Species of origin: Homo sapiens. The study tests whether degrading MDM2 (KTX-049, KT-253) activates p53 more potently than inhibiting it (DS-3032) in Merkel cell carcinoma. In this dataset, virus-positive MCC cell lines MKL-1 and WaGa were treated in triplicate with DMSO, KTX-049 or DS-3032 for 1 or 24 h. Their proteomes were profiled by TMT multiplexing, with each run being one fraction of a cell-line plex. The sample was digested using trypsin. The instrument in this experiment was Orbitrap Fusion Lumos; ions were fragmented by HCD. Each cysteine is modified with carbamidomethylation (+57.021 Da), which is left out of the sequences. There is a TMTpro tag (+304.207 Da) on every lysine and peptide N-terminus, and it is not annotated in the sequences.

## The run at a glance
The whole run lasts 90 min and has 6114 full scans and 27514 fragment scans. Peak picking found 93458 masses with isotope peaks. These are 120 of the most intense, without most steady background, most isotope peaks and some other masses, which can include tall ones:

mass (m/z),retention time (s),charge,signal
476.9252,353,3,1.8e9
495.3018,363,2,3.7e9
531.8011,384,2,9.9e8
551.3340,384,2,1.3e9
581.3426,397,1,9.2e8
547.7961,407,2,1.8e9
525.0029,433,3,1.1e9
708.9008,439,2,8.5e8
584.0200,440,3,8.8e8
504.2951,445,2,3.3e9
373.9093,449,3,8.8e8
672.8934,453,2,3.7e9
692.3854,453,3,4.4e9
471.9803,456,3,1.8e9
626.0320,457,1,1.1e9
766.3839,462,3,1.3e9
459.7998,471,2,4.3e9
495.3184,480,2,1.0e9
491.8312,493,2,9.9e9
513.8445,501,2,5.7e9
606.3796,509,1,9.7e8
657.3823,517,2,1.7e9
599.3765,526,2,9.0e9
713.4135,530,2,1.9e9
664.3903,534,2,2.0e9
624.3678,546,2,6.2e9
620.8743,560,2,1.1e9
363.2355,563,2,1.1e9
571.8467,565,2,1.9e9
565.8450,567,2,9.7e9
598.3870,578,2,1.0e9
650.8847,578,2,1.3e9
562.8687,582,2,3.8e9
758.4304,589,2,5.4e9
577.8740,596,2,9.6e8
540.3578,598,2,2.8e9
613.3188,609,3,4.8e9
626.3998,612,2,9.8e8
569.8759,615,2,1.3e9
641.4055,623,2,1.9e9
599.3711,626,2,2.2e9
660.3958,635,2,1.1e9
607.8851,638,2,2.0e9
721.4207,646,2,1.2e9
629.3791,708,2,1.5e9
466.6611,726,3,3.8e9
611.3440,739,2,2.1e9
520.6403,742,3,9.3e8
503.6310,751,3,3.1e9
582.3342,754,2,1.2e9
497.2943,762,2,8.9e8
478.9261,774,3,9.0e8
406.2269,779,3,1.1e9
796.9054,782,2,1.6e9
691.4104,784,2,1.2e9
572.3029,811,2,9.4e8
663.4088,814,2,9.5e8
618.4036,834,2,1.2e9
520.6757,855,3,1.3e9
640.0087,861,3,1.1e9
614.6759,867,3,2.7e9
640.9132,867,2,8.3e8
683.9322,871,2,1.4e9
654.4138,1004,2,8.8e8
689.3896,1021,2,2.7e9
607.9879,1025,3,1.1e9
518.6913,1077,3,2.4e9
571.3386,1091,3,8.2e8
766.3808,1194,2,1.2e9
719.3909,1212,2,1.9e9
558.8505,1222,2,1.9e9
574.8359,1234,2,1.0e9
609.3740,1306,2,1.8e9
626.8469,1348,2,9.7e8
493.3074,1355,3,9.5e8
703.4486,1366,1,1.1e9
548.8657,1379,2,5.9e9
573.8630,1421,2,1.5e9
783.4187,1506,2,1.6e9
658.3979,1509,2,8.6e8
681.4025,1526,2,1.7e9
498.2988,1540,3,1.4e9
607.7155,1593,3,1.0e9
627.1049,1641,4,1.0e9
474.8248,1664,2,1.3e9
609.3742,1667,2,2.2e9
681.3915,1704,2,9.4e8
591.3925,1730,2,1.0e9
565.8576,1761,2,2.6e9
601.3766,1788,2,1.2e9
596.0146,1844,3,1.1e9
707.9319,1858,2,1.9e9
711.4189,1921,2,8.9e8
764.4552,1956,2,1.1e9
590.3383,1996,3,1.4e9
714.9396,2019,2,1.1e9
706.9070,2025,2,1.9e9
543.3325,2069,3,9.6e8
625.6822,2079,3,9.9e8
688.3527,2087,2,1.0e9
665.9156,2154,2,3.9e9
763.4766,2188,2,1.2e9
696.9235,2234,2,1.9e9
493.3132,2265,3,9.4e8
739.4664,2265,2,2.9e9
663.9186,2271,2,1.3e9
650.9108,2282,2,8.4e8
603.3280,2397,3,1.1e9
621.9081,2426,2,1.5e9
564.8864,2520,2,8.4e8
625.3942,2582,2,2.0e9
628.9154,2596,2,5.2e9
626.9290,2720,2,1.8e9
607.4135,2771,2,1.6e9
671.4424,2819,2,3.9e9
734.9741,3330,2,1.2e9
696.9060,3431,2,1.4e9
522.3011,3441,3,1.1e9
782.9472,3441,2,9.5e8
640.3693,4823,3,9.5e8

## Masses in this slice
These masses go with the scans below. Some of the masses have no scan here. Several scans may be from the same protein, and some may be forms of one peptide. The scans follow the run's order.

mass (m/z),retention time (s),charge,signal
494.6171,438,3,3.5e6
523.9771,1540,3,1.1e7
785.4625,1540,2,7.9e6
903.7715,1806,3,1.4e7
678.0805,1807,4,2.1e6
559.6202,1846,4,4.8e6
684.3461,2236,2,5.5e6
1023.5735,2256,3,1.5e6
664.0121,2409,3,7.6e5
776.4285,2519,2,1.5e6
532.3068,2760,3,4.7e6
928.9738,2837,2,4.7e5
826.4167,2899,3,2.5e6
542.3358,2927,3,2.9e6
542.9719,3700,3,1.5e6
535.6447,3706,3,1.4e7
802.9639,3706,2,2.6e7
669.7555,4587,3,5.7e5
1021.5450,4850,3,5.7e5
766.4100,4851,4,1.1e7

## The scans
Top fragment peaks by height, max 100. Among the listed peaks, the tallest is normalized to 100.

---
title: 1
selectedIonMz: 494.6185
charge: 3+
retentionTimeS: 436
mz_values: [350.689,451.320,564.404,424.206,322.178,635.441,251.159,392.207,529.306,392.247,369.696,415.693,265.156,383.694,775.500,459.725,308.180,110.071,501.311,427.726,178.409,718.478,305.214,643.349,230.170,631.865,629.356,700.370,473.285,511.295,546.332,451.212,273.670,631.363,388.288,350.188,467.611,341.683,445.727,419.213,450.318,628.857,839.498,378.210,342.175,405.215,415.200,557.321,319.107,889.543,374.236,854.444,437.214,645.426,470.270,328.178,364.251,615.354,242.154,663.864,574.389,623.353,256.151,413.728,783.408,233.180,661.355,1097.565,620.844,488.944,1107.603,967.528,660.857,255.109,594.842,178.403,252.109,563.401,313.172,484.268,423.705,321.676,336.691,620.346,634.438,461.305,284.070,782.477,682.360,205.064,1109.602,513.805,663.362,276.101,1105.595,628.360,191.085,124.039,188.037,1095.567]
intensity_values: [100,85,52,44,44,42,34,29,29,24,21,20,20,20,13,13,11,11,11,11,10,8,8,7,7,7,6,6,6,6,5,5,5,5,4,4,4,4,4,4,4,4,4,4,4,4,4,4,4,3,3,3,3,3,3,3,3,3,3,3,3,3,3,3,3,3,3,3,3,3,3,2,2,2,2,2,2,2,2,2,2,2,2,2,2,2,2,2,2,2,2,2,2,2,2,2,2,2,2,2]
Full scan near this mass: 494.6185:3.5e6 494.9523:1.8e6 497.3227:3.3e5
Ion assignments:
451.320: y1 +K
564.404: y2 +L
635.441: y3 +A
782.477: y4 +M(+15.99)
839.498: y5 +G
392.247: b1 +S
529.306: b2 +H
265.156: b2^2+
643.349: b3 +N
322.178: b3^2+
700.370: b4 +G
350.689: b4^2+
424.206: b5^2+ +M(+15.99)
459.725: b6^2+ +A
718.478: y4-CH4SO
775.500: y5-CH4SO
889.543: y6-CH4SO
511.295: b2-H2O
256.151: b2-H2O^2+
313.172: b3-H2O^2+
682.360: b4-H2O
341.683: b4-H2O^2+
342.175: b4-NH3^2+
783.408: b5-CH4SO
415.200: b5-H2O^2+
415.693: b5-NH3^2+
854.444: b6-CH4SO
451.212: b6-NH3^2+
967.528: b7-CH4SO
364.251: a1
501.311: a2
615.354: a3
473.285: p-CH4SO^3+
488.944: p-NH3^3+
205.064: internal-GM(+15.99)
252.109: internal-HN
276.101: internal-GM(+15.99)A
319.107: internal-NGM(+15.99)
110.071: immonium H
305.214: tag ion
Likeliest peptide: SHNGM(+15.99)ALK, firm
Protein: Endoplasmic reticulum junction formation protein lunapark (LNPK, Q9C0E8)

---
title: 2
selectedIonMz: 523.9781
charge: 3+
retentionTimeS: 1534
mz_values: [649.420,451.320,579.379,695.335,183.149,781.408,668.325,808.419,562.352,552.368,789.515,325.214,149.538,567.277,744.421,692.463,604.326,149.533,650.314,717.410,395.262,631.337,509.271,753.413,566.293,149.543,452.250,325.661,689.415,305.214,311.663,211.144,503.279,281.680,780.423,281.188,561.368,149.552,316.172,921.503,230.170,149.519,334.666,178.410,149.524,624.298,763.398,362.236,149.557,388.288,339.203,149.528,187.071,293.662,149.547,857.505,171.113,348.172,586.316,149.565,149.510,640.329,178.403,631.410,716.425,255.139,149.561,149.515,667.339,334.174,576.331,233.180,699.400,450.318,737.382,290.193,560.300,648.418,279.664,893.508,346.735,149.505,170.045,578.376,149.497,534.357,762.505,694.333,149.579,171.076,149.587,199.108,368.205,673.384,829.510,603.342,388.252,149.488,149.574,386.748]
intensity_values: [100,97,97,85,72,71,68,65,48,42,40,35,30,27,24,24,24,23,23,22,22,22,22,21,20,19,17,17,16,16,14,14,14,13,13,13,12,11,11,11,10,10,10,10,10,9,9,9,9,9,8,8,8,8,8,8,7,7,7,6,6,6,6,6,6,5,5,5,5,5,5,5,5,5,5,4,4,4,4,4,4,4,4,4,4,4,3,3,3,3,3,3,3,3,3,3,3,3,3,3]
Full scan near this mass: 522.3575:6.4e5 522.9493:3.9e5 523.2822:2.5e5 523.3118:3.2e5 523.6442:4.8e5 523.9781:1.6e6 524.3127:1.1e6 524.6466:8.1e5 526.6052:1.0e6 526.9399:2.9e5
Ion assignments:
451.320: y1 +K
552.368: y2 +T
649.420: y3 +P
325.214: y3^2+
762.505: y4 +L
362.236: b1 +G
509.271: b2 +M(+15.99)
566.293: b3 +G
695.335: b4 +E
808.419: b5 +L
921.503: b6 +L
534.357: y2-H2O
631.410: y3-H2O
631.337: b4-CH4SO
744.421: b5-CH4SO
857.505: b6-CH4SO
667.339: a4
780.423: a5
893.508: a6
305.214: tag ion
Likeliest peptide: GM(+15.99)GELLPTK, firm
Protein: Pumilio homolog 2 (PUM2, Q8TB72)
Likely interfering peptide: M(+15.99)DTLPIQK/3 at m/z 523.98, with b2 567.277, y2 579.379, b3 668.325, y3 692.463, b4 781.408, y4 789.515

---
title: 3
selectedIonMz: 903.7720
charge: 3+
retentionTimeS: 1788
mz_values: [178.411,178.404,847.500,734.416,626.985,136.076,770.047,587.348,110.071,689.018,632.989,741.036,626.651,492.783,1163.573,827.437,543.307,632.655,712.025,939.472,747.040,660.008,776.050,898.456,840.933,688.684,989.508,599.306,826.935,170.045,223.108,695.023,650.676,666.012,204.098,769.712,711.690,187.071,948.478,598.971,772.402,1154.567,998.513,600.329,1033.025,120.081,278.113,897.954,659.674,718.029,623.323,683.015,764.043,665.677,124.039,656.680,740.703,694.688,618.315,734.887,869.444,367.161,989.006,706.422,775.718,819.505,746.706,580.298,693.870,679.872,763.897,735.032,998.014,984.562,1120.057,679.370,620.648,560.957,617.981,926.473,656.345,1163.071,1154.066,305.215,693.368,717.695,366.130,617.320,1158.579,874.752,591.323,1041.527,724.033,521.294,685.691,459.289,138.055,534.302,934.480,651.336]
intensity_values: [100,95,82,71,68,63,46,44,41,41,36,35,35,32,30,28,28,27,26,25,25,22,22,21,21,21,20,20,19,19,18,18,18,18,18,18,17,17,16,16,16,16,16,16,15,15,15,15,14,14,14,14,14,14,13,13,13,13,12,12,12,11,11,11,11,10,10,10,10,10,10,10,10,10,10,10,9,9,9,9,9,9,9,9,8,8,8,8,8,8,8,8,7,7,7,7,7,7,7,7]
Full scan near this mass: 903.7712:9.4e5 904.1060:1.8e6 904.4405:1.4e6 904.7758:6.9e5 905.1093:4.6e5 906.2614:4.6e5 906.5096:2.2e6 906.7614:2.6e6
Ion assignments:
204.098: y2 +NA
367.161: y3 +Y
459.289: b2 +PG
587.348: b3 +Q
734.416: b4 +F
847.500: b5 +I
984.562: b6 +H
492.783: b6^2+
543.307: b7^2+ +T
600.329: b8^2+ +N
693.368: b9^2+ +W
772.402: b11^2+ +TG
840.933: b12^2+ +H
869.444: b13^2+ +G
897.954: b14^2+ +G
948.478: b15^2+ +T
998.014: b16^2+ +V
1041.527: b17^2+ +S
187.071: y2-NH3
534.302: b7-H2O^2+
591.323: b8-H2O^2+
734.887: b10-H2O^2+
763.897: b11-NH3^2+
939.472: b15-H2O^2+
989.006: b16-H2O^2+
989.508: b16-NH3^2+
1033.025: b17-NH3^2+
1120.057: b19-NH3^2+
1163.071: b20-H2O^2+
1163.573: b20-NH3^2+
706.422: a4
819.505: a5
110.071: immonium H
120.081: immonium F
136.076: immonium Y
305.215: tag ion
693.870: b9^2+ 13C
898.456: b14^2+ 13C
998.513: b16^2+ 13C
Likeliest peptide: PGQFIHTNWTGHGGTVSSSSYNA, firm
Protein: 6-phosphogluconate dehydrogenase, decarboxylating (PGD, P52209)

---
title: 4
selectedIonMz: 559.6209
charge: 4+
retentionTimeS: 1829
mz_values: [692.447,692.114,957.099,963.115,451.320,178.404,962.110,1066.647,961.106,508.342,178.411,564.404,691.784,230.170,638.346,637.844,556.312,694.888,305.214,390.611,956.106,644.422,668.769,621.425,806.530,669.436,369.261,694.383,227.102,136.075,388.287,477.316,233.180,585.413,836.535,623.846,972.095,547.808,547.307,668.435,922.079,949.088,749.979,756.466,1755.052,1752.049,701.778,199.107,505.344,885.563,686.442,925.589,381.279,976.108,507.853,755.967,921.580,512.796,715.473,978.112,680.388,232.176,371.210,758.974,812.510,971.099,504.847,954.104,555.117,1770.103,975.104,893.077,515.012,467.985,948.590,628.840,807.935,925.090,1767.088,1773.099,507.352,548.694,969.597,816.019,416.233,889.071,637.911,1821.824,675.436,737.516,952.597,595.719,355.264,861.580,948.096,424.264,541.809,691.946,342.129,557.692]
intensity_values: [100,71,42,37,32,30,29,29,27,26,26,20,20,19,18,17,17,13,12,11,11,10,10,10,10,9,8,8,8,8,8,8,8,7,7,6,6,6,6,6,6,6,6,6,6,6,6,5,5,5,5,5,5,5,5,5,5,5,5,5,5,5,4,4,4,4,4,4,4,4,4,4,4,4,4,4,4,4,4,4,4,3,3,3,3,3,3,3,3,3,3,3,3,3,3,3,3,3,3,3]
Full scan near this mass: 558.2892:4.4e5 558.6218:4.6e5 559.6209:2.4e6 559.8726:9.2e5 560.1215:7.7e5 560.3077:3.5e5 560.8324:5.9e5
Ion assignments:
451.320: y1 +K
564.404: y2 +L
806.530: y4 +LE
969.597: y5 +Y
1066.647: y6 +P
749.979: y7^2+ +K
737.516: b1 +K
369.261: b1^2+
585.413: b2^2+ +K
390.611: b2^3+
715.473: b4^2+ +PY
477.316: b4^3+
515.012: b5^3+ +L
836.535: b6^2+ +E
893.077: b7^2+ +L
595.719: b7^3+
675.436: y3-H2O
555.117: p-H2O^4+
136.075: immonium Y
305.214: tag ion
Likeliest peptide: KKPYLELK, firm
Protein: Ubiquitin carboxyl-terminal hydrolase 4 (USP4, Q13107)

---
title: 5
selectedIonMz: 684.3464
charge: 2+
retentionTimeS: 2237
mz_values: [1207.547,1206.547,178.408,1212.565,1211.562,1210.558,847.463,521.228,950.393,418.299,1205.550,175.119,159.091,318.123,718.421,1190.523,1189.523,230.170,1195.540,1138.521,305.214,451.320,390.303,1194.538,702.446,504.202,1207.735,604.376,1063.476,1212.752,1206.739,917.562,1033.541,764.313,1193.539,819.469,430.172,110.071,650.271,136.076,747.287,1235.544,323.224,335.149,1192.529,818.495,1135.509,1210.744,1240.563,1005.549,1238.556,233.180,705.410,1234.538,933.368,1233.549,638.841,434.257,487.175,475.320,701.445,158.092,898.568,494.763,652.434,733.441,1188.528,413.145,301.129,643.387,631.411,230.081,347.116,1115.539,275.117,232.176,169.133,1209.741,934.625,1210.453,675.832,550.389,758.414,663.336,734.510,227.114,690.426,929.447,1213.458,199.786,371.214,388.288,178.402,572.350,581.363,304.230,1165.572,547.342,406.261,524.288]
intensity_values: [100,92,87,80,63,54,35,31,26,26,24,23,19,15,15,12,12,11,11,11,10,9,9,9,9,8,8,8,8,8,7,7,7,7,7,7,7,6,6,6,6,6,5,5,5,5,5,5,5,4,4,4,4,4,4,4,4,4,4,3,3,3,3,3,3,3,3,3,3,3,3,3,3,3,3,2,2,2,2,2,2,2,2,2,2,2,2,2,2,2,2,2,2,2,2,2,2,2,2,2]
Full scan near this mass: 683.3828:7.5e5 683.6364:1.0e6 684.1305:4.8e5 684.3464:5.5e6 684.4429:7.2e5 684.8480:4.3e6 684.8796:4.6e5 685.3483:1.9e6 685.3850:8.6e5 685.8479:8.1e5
Ion assignments:
175.119: y1 +R
335.149: y2 +C
521.228: y3 +W
650.271: y4 +E
764.313: y5 +N
950.393: y6 +W
418.299: b1 +L
604.376: b2 +W
718.421: b3 +N
847.463: b4 +E
1033.541: b5 +W
158.092: y1-NH3
318.123: y2-NH3
504.202: y3-NH3
747.287: y5-NH3
933.368: y6-NH3
390.303: a1
690.426: a3
819.469: a4
1005.549: a5
675.832: p-NH3^2+
430.172: internal-WNE
159.091: immonium W
305.214: tag ion
Likeliest peptide: LWNEWCR, firm
Protein: Proteasome assembly chaperone 1 (PSMG1, O95456)

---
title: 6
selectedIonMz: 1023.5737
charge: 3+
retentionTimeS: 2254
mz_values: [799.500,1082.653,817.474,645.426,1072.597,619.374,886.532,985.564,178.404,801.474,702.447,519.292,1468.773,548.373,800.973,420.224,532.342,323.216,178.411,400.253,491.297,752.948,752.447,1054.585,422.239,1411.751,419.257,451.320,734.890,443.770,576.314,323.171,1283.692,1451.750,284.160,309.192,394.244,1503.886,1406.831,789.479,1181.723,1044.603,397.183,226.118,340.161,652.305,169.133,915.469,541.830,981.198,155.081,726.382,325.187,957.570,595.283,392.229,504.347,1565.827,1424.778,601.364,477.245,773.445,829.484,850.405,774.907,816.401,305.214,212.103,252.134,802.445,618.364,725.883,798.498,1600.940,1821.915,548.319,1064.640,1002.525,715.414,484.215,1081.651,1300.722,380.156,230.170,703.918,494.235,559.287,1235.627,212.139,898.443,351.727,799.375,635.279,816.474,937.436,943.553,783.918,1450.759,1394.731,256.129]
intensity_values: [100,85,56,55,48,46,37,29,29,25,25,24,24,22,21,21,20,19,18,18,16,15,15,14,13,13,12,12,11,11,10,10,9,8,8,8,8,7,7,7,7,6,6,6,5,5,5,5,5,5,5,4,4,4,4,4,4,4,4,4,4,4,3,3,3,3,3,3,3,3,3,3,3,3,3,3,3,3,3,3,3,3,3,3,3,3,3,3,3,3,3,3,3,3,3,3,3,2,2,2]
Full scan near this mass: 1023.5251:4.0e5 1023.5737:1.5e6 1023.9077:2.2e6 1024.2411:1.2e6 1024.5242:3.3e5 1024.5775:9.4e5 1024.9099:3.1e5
Ion assignments:
451.320: y1 +K
548.373: y2 +P
645.426: y3 +P
323.216: y3^2+
702.447: y4 +G
351.727: y4^2+
799.500: y5 +P
400.253: y5^2+
886.532: y6 +S
443.770: y6^2+
1082.653: y8 +PV
541.830: y8^2+
1181.723: y9 +V
1406.831: y11 +PQ
703.918: y11^2+
1503.886: y12 +P
752.447: y12^2+
1600.940: y13 +P
800.973: y13^2+
829.484: y14^2+ +G
419.257: b1 +N
532.342: b2 +L
619.374: b3 +S
817.474: b5 +PT
985.564: b7 +PA
1072.597: b8 +S
1283.692: b10 +PN
1411.751: b11 +Q
1468.773: b12 +G
1565.827: b13 +P
1064.640: y8-H2O
601.364: b3-H2O
1054.585: b8-H2O
1394.731: b11-NH3
1450.759: b12-H2O
1451.750: b12-NH3
504.347: a2
789.479: a5
957.570: a7
1044.603: a8
155.081: internal-GP
212.103: internal-PN
226.118: internal-PQ
252.134: internal-GPP
256.129: internal-PAS
284.160: internal-PVS
323.171: internal-PPQ
325.187: internal-PQV
340.161: internal-PNQ
397.183: internal-PNQG
420.224: internal-PPPQ
422.239: internal-PPQV
494.235: internal-PNQGP
519.292: internal-PPPQV
595.283: internal-PASPNQ
618.364: internal-PPQVPV
305.214: tag ion
752.948: y12^2+ 13C
801.474: y13^2+ 13C
Likeliest peptide: NLSPTPASPNQGPPPQVPVSPGPPK, firm
Protein: Endoplasmic reticulum junction formation protein lunapark (LNPK, Q9C0E8)

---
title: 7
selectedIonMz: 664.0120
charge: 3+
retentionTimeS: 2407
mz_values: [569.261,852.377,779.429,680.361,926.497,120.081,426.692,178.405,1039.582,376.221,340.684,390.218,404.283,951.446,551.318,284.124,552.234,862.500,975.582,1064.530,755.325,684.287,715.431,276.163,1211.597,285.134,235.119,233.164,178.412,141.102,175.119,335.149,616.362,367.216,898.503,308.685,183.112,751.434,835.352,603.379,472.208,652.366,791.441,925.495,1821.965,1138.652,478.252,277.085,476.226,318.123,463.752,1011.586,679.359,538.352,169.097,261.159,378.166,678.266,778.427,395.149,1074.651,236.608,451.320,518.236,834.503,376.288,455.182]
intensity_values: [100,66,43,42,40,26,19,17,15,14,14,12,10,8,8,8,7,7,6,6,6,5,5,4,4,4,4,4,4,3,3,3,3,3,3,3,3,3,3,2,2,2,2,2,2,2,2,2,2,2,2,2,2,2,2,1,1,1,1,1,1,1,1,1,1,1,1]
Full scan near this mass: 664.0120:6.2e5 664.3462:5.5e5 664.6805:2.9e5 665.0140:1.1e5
Ion assignments:
175.119: y1 +R
335.149: y2 +C
472.208: y3 +H
236.608: y3^2+
569.261: y4 +P
285.134: y4^2+
684.287: y5 +D
755.325: y6 +A
378.166: y6^2+
852.377: y7 +P
426.692: y7^2+
951.446: y8 +V
476.226: y8^2+
1064.530: y9 +L
1211.597: y10 +F
404.283: b1 +V
551.318: b2 +M(+15.99)
680.361: b3 +E
779.429: b4 +V
926.497: b5 +F
1039.582: b6 +L
1138.652: b7 +V
318.123: y2-NH3
455.182: y3-NH3
552.234: y4-NH3
835.352: y7-NH3
616.362: b3-CH4SO
715.431: b4-CH4SO
862.500: b5-CH4SO
975.582: b6-CH4SO
1074.651: b7-CH4SO
376.288: a1
652.366: a3
751.434: a4
898.503: a5
1011.586: a6
141.102: internal-PA-CO
169.097: internal-PA
233.164: internal-FL-CO
235.119: internal-PH
261.159: internal-FL
277.085: internal-M(+15.99)E
284.124: internal-PAD
395.149: internal-PHC
518.236: internal-PADPH
678.266: internal-PADPHC
120.081: immonium F
Likeliest peptide: VM(+15.99)EVFLVPADPHCR, firm
Protein: Ubiquitin carboxyl-terminal hydrolase 4 (USP4, Q13107)

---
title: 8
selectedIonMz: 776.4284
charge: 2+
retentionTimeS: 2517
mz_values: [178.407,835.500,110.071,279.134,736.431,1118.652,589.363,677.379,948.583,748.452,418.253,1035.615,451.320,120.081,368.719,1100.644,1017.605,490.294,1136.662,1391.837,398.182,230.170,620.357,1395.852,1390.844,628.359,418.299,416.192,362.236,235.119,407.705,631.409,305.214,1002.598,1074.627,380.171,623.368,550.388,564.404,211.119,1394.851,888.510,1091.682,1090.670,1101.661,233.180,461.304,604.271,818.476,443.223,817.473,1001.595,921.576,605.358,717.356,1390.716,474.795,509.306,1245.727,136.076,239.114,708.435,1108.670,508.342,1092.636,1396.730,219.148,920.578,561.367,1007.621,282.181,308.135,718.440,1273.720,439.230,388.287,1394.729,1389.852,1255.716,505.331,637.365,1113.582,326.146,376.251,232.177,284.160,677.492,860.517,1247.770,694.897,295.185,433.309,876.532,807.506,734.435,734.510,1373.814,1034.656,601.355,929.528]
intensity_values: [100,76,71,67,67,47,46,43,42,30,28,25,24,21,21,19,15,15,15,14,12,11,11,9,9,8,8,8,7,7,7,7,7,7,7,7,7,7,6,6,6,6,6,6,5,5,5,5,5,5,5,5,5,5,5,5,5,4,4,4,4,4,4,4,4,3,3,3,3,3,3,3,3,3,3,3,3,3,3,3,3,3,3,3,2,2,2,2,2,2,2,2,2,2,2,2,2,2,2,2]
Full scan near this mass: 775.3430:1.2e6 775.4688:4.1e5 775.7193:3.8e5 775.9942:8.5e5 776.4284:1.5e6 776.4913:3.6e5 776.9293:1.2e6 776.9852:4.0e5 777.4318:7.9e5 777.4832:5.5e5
Ion assignments:
279.134: y2 +PY
416.192: y3 +H
604.271: y5 +ST
717.356: y6 +L
362.236: b1 +G
490.294: b2 +Q
589.363: b3 +V
736.431: b4 +F
835.500: b5 +V
948.583: b6 +L
1035.615: b7 +S
1136.662: b8 +T
1273.720: b9 +H
637.365: b9^2+
398.182: y3-H2O
818.476: b5-NH3
1017.605: b7-H2O
1118.652: b8-H2O
1255.716: b9-H2O
628.359: b9-H2O^2+
677.379: b10-NH3^2+
561.367: a3
708.435: a4
807.506: a5
1007.621: a7
1108.670: a8
1245.727: a9
211.119: internal-TH-CO
235.119: internal-HP
239.114: internal-TH
308.135: internal-STH-H2O
326.146: internal-STH
439.230: internal-LSTH
110.071: immonium H
120.081: immonium F
136.076: immonium Y
305.214: tag ion
Likeliest peptide: GQVFVLSTHPY, firm
Protein: Pumilio homolog 2 (PUM2, Q8TB72)

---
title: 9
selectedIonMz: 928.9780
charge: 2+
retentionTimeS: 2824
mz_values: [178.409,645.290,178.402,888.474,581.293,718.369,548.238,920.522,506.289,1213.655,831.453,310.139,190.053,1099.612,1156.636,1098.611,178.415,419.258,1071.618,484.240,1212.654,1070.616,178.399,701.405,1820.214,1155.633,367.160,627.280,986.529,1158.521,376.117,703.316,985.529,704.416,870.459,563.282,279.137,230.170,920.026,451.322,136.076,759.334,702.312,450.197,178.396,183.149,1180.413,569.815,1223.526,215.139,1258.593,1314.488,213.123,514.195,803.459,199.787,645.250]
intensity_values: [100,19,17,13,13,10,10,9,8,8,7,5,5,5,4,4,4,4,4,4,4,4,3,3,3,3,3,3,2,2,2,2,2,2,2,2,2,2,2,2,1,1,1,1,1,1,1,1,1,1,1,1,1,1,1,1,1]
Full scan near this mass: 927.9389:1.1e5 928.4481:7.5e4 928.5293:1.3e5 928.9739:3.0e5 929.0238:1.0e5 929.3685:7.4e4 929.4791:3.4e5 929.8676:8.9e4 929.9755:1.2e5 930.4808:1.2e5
Ion assignments:
279.137: y2 +M(+15.99)L
548.238: y5 +PN(+0.98)G
645.290: y6 +P
702.312: y7 +G
759.334: y8 +G
419.258: b1 +N
506.289: b2 +S
718.369: b4 +PD
831.453: b5 +L
888.474: b6 +G
985.529: b7 +P
1098.611: b8 +I
1155.633: b9 +G
1212.654: b10 +G
215.139: y2-CH4SO
484.240: y5-CH4SO
581.293: y6-CH4SO
870.459: b6-H2O
803.459: a5
1070.616: a8
310.139: internal-PPN(+0.98)
367.160: internal-GPPN(+0.98)
514.195: internal-PPN(+0.98)GM(+15.99)
1071.618: a8 13C
1099.612: b8 13C
Likeliest peptide: NSPDLGPIGGPPN(+0.98)GM(+15.99)L, good
Protein: Pumilio homolog 2 (PUM2, Q8TB72)

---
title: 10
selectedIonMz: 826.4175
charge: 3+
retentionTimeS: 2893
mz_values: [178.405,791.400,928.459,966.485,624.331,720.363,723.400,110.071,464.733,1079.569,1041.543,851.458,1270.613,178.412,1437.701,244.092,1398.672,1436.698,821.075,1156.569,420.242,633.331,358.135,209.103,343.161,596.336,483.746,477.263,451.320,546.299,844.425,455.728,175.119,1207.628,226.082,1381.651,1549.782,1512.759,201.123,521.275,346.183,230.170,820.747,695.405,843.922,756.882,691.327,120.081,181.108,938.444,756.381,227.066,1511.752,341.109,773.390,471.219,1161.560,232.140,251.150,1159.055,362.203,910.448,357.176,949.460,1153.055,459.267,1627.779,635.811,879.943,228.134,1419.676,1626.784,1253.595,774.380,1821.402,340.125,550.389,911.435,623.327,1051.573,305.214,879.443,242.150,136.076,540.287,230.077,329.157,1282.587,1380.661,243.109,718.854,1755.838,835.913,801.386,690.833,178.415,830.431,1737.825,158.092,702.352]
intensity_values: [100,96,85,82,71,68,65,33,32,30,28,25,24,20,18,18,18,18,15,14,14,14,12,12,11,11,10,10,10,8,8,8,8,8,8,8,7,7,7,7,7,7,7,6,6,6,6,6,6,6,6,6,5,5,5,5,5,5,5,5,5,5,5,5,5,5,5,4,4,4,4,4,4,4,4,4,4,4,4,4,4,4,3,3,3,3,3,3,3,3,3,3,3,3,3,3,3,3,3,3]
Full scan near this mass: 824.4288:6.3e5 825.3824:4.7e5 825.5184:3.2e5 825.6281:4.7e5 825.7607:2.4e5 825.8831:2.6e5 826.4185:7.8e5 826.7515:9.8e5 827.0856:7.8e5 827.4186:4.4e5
Ion assignments:
175.119: y1 +R
232.140: y2 +G
346.183: y3 +N
459.267: y4 +L
546.299: y5 +S
633.331: y6 +S
720.363: y7 +S
791.400: y8 +A
928.459: y9 +H
464.733: y9^2+
1041.543: y10 +I
521.275: y10^2+
1156.569: y11 +D
1270.613: y12 +N
635.811: y12^2+
1398.672: y13 +Q
1511.752: y14 +I
756.381: y14^2+
1626.784: y15 +D
420.242: b1 +D
477.263: b2 +G
624.331: b3 +F
723.400: b4 +V
851.458: b5 +Q
966.485: b6 +D
1079.569: b7 +I
1207.628: b8 +Q
1436.698: b10 +ND
1549.782: b11 +I
843.922: b12^2+ +H
879.443: b13^2+ +A
158.092: y1-NH3
329.157: y3-NH3
702.352: y7-H2O
773.390: y8-H2O
774.380: y8-NH3
910.448: y9-H2O
911.435: y9-NH3
455.728: y9-H2O^2+
1253.595: y12-NH3
1380.661: y13-H2O
1381.651: y13-NH3
690.833: y13-H2O^2+
691.327: y13-NH3^2+
1737.825: y16-NH3
949.460: b6-NH3
1419.676: b10-NH3
596.336: a3
695.405: a4
1051.573: a7
820.747: p-NH3^3+
181.108: internal-HA-CO
201.123: internal-SL
209.103: internal-HA
228.134: internal-VQ
230.077: internal-ND
242.150: internal-IQ
243.109: internal-QN
244.092: internal-QD
251.150: internal-IH
343.161: internal-VQD
357.176: internal-QDI
358.135: internal-QND
471.219: internal-DIQN
110.071: immonium H
120.081: immonium F
305.214: tag ion
756.882: y14^2+ 13C
821.075: p-NH3^3+ 13C
844.425: b12^2+ 13C
879.943: b13^2+ 13C
1437.701: b10 13C
1512.759: y14 13C
1627.779: y15 13C
Likeliest peptide: DGFVQDIQNDIHASSSLNGR, firm
Protein: Acyl-CoA-binding domain-containing protein 5 (ACBD5, Q5T8D3)

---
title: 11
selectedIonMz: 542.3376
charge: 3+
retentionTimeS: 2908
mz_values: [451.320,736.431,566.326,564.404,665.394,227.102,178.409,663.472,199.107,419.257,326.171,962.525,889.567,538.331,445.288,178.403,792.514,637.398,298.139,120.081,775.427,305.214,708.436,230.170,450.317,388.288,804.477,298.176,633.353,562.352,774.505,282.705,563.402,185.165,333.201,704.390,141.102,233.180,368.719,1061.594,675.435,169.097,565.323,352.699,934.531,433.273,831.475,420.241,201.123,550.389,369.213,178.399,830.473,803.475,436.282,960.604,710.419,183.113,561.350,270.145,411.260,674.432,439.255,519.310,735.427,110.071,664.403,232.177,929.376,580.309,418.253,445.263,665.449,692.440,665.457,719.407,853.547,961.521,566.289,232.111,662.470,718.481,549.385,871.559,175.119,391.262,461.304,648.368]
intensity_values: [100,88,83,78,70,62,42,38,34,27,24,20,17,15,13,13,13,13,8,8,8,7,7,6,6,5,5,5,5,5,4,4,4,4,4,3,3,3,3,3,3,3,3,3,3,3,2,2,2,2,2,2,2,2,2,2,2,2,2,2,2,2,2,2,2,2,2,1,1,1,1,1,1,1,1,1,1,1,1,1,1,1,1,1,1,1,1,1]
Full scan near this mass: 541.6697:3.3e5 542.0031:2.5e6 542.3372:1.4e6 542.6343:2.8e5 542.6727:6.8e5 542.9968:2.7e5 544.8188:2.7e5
Ion assignments:
451.320: y1 +K
564.404: y2 +L
282.705: y2^2+
663.472: y3 +V
792.514: y4 +E
889.567: y5 +P
445.288: y5^2+
960.604: y6 +A
419.257: b1 +N
566.326: b2 +F
665.394: b3 +V
736.431: b4 +A
962.525: b6 +PE
1061.594: b7 +V
774.505: y4-H2O
871.559: y5-H2O
436.282: y5-H2O^2+
648.368: b3-NH3
719.407: b4-NH3
391.262: a1
538.331: a2
637.398: a3
708.436: a4
934.531: a6
141.102: internal-AP-CO
169.097: internal-AP
199.107: internal-PE-CO
227.102: internal-PE
298.139: internal-APE
326.171: internal-PEV
439.255: internal-PEVL
120.081: immonium F
305.214: tag ion
Likeliest peptide: NFVAPEVLK, firm
Protein: Ribosomal protein S6 kinase alpha-3 (RPS6KA3, P51812) (or a close relative)

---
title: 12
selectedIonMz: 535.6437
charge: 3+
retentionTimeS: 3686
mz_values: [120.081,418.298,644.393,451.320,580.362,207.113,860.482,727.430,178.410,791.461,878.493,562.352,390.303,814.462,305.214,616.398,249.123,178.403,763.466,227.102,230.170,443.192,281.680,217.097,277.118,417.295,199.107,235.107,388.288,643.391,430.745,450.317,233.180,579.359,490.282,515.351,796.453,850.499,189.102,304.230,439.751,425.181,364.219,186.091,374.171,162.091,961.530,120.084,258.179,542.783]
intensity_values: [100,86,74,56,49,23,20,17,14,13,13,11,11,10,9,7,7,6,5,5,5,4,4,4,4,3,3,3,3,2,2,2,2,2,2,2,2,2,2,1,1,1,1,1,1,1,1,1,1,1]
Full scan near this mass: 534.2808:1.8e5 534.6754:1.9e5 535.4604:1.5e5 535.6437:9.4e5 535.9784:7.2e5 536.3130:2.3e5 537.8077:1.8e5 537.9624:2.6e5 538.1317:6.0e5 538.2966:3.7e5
Ion assignments:
451.320: y1 +K
580.362: y2 +E
727.430: y3 +F
364.219: y3^2+
814.462: y4 +S
961.530: y5 +F
418.298: b1 +L
515.351: b2 +P
644.393: b3 +E
791.461: b4 +F
878.493: b5 +S
562.352: y2-H2O
281.680: y2-H2O^2+
796.453: y4-H2O
860.482: b5-H2O
390.303: a1
616.398: a3
763.466: a4
850.499: a5
199.107: internal-PE-CO
207.113: internal-FS-CO
217.097: internal-FS-H2O
227.102: internal-PE
235.107: internal-FS
249.123: internal-EF-CO
277.118: internal-EF
374.171: internal-PEF
120.081: immonium F
305.214: tag ion
Likeliest peptide: LPEFSFEK, firm
Protein: Endoplasmic reticulum junction formation protein lunapark (LNPK, Q9C0E8)

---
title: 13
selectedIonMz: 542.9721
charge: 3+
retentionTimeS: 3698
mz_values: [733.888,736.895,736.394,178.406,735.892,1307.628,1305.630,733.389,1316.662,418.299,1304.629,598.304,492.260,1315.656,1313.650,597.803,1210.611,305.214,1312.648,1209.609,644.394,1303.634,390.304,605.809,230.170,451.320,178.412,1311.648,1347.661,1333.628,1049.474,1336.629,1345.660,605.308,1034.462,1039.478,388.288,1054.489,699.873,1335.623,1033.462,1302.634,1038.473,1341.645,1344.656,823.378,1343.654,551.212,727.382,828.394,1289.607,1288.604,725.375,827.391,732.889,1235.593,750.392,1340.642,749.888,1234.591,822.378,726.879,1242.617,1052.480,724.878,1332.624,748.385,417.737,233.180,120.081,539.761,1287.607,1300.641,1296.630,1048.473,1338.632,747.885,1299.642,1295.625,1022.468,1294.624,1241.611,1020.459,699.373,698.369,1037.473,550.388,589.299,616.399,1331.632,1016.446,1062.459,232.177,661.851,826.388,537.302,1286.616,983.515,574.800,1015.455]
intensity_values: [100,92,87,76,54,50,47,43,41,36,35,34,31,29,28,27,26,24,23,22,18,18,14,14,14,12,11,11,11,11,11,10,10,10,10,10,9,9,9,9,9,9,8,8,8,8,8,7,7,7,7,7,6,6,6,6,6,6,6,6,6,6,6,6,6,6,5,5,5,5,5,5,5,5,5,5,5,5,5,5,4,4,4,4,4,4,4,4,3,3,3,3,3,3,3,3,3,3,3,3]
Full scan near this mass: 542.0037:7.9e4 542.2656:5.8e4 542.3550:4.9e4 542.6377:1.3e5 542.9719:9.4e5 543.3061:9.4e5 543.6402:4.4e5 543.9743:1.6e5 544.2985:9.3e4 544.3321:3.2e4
Ion assignments: none
Likeliest peptide: no confident match

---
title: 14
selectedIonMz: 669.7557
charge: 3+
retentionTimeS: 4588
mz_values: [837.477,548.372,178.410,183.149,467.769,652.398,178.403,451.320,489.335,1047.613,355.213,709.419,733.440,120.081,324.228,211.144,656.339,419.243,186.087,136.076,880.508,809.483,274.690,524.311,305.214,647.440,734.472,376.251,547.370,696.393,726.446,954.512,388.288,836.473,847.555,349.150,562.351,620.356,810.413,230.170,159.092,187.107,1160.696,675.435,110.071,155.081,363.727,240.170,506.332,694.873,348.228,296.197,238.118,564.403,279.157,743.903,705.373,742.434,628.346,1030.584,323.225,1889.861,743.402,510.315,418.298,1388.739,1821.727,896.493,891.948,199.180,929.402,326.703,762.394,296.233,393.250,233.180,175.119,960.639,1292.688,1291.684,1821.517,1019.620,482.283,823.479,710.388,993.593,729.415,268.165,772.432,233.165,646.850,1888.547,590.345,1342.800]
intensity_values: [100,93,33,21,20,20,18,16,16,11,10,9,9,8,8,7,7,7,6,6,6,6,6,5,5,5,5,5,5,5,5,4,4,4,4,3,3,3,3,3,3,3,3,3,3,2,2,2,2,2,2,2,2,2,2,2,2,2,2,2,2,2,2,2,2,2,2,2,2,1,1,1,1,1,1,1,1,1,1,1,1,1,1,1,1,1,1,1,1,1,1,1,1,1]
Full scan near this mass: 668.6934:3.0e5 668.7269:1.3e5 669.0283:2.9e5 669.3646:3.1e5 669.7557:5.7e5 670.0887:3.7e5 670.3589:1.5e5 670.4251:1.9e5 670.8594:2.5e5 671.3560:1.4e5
Ion assignments:
451.320: y1 +K
548.372: y2 +P
274.690: y2^2+
647.440: y3 +V
734.472: y4 +S
847.555: y5 +L
960.639: y6 +L
376.251: b1 +A
489.335: b2 +L
652.398: b3 +Y
709.419: b4 +G
837.477: b5 +Q
1047.613: b7 +PL
1160.696: b8 +L
1030.584: b7-NH3
1342.800: b10-H2O
809.483: a5
1019.620: a7
183.149: internal-PL-CO
186.087: internal-GQ
187.107: internal-SV
211.144: internal-PL
324.228: internal-PLL
349.150: internal-YGQ
136.076: immonium Y
305.214: tag ion
Likeliest peptide: ALYGQPLLLSVPK, firm
Protein: Ubiquitin carboxyl-terminal hydrolase 4 (USP4, Q13107)

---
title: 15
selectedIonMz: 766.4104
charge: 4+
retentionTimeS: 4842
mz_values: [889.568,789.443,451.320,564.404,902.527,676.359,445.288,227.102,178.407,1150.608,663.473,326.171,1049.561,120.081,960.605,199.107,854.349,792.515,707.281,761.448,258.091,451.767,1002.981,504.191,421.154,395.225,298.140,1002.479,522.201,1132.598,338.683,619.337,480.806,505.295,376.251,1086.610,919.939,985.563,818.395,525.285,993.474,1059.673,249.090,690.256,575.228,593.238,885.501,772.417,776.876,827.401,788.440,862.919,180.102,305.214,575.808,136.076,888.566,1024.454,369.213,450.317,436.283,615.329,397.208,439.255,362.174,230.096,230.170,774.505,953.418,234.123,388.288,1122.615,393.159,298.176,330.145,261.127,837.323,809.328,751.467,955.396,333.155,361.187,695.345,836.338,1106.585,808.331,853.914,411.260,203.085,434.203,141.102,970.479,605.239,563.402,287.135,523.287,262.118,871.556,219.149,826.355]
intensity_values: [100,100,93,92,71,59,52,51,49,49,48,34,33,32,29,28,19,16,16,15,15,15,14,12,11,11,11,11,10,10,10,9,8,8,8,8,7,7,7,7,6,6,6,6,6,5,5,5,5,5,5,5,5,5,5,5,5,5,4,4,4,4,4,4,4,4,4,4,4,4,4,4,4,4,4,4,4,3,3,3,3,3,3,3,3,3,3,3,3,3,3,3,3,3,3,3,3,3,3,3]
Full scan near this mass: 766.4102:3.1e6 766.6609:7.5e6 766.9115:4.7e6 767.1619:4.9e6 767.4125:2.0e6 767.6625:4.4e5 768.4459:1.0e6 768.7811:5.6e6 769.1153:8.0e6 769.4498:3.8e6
Compared with scan 11, the neutral mass is about 1437.62 Da heavier. Shared peaks include that scan's y1, y2, y3, y4, y5, y5^2+ and y6.
Ion assignments:
451.320: y1 +K
564.404: y2 +L
663.473: y3 +V
792.515: y4 +E
889.568: y5 +P
445.288: y5^2+
960.605: y6 +A
480.806: y6^2+
1059.673: y7 +V
376.251: b1 +A
505.295: b2 +E
619.337: b3 +N
676.359: b4 +G
789.443: b5 +L
902.527: b6 +L
1049.561: b7 +M(+15.99)
1150.608: b8 +T
774.505: y4-H2O
871.556: y5-H2O
436.283: y5-H2O^2+
772.417: b5-NH3
885.501: b6-NH3
985.563: b7-CH4SO
1086.610: b8-CH4SO
1132.598: b8-H2O
761.448: a5
1122.615: a8
199.107: internal-TP
227.102: internal-PE
230.096: internal-PC-CO
234.123: internal-NF-CO
249.090: internal-M(+15.99)T
258.091: internal-PC
261.127: internal-LM(+15.99)
262.118: internal-NF
287.135: internal-TAN
298.140: internal-APE
326.171: internal-PEV
333.155: internal-ANF
361.187: internal-NFV
362.174: internal-LM(+15.99)T
397.208: internal-VAPE
421.154: internal-PCY
434.203: internal-TANF
439.255: internal-PEVL
522.201: internal-TPCY
593.238: internal-PCYTA
707.281: internal-PCYTAN
120.081: immonium F
136.076: immonium Y
305.214: tag ion
Likeliest peptide: AENGLLM(+15.99)TPCYTANFVAPEVLK, firm
Protein: Ribosomal protein S6 kinase alpha-3 (RPS6KA3, P51812) (or a close relative)

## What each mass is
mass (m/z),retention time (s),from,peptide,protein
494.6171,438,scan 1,SHNGM(+15.99)ALK,LNPK
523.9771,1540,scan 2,GM(+15.99)GELLPTK,PUM2
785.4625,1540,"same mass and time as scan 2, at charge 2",GM(+15.99)GELLPTK,PUM2
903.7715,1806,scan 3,PGQFIHTNWTGHGGTVSSSSYNA,PGD
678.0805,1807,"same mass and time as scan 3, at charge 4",PGQFIHTNWTGHGGTVSSSSYNA,PGD
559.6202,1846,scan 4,KKPYLELK,USP4
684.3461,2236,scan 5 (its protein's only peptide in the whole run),LWNEWCR,PSMG1 (rests on one peptide)
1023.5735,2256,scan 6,NLSPTPASPNQGPPPQVPVSPGPPK,LNPK
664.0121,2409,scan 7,VM(+15.99)EVFLVPADPHCR,USP4
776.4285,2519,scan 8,GQVFVLSTHPY,PUM2
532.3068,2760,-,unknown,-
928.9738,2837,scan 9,NSPDLGPIGGPPN(+0.98)GM(+15.99)L,PUM2
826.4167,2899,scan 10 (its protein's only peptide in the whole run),DGFVQDIQNDIHASSSLNGR,ACBD5 (rests on one peptide)
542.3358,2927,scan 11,NFVAPEVLK,RPS6KA3 (or a close relative)
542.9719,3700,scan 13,unknown,-
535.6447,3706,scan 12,LPEFSFEK,LNPK
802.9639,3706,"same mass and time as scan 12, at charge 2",LPEFSFEK,LNPK
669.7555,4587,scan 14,ALYGQPLLLSVPK,USP4
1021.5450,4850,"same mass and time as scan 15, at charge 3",AENGLLM(+15.99)TPCYTANFVAPEVLK,RPS6KA3 (or a close relative)
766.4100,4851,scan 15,AENGLLM(+15.99)TPCYTANFVAPEVLK,RPS6KA3 (or a close relative)

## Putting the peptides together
- Scans 1, 6 and 12: 3 peptides of Endoplasmic reticulum junction formation protein lunapark (LNPK, Q9C0E8). These scans cover residues 175-199, 281-288 and 317-324 of its 428 residues.
- Scans 2, 8 and 9: 3 peptides of Pumilio homolog 2 (PUM2, Q8TB72). These scans cover residues 14-22, 875-885 and 1051-1066 of its 1066 residues.
- Scans 4, 7 and 14: 3 peptides of Ubiquitin carboxyl-terminal hydrolase 4 (USP4, Q13107). These scans cover residues 414-421, 488-501 and 599-611 of its 963 residues.
- Scans 11 and 15: 2 peptides of Ribosomal protein S6 kinase alpha-3 (RPS6KA3, P51812). These scans cover residues 570-591 of its 740 residues. Each could also come from a close relative.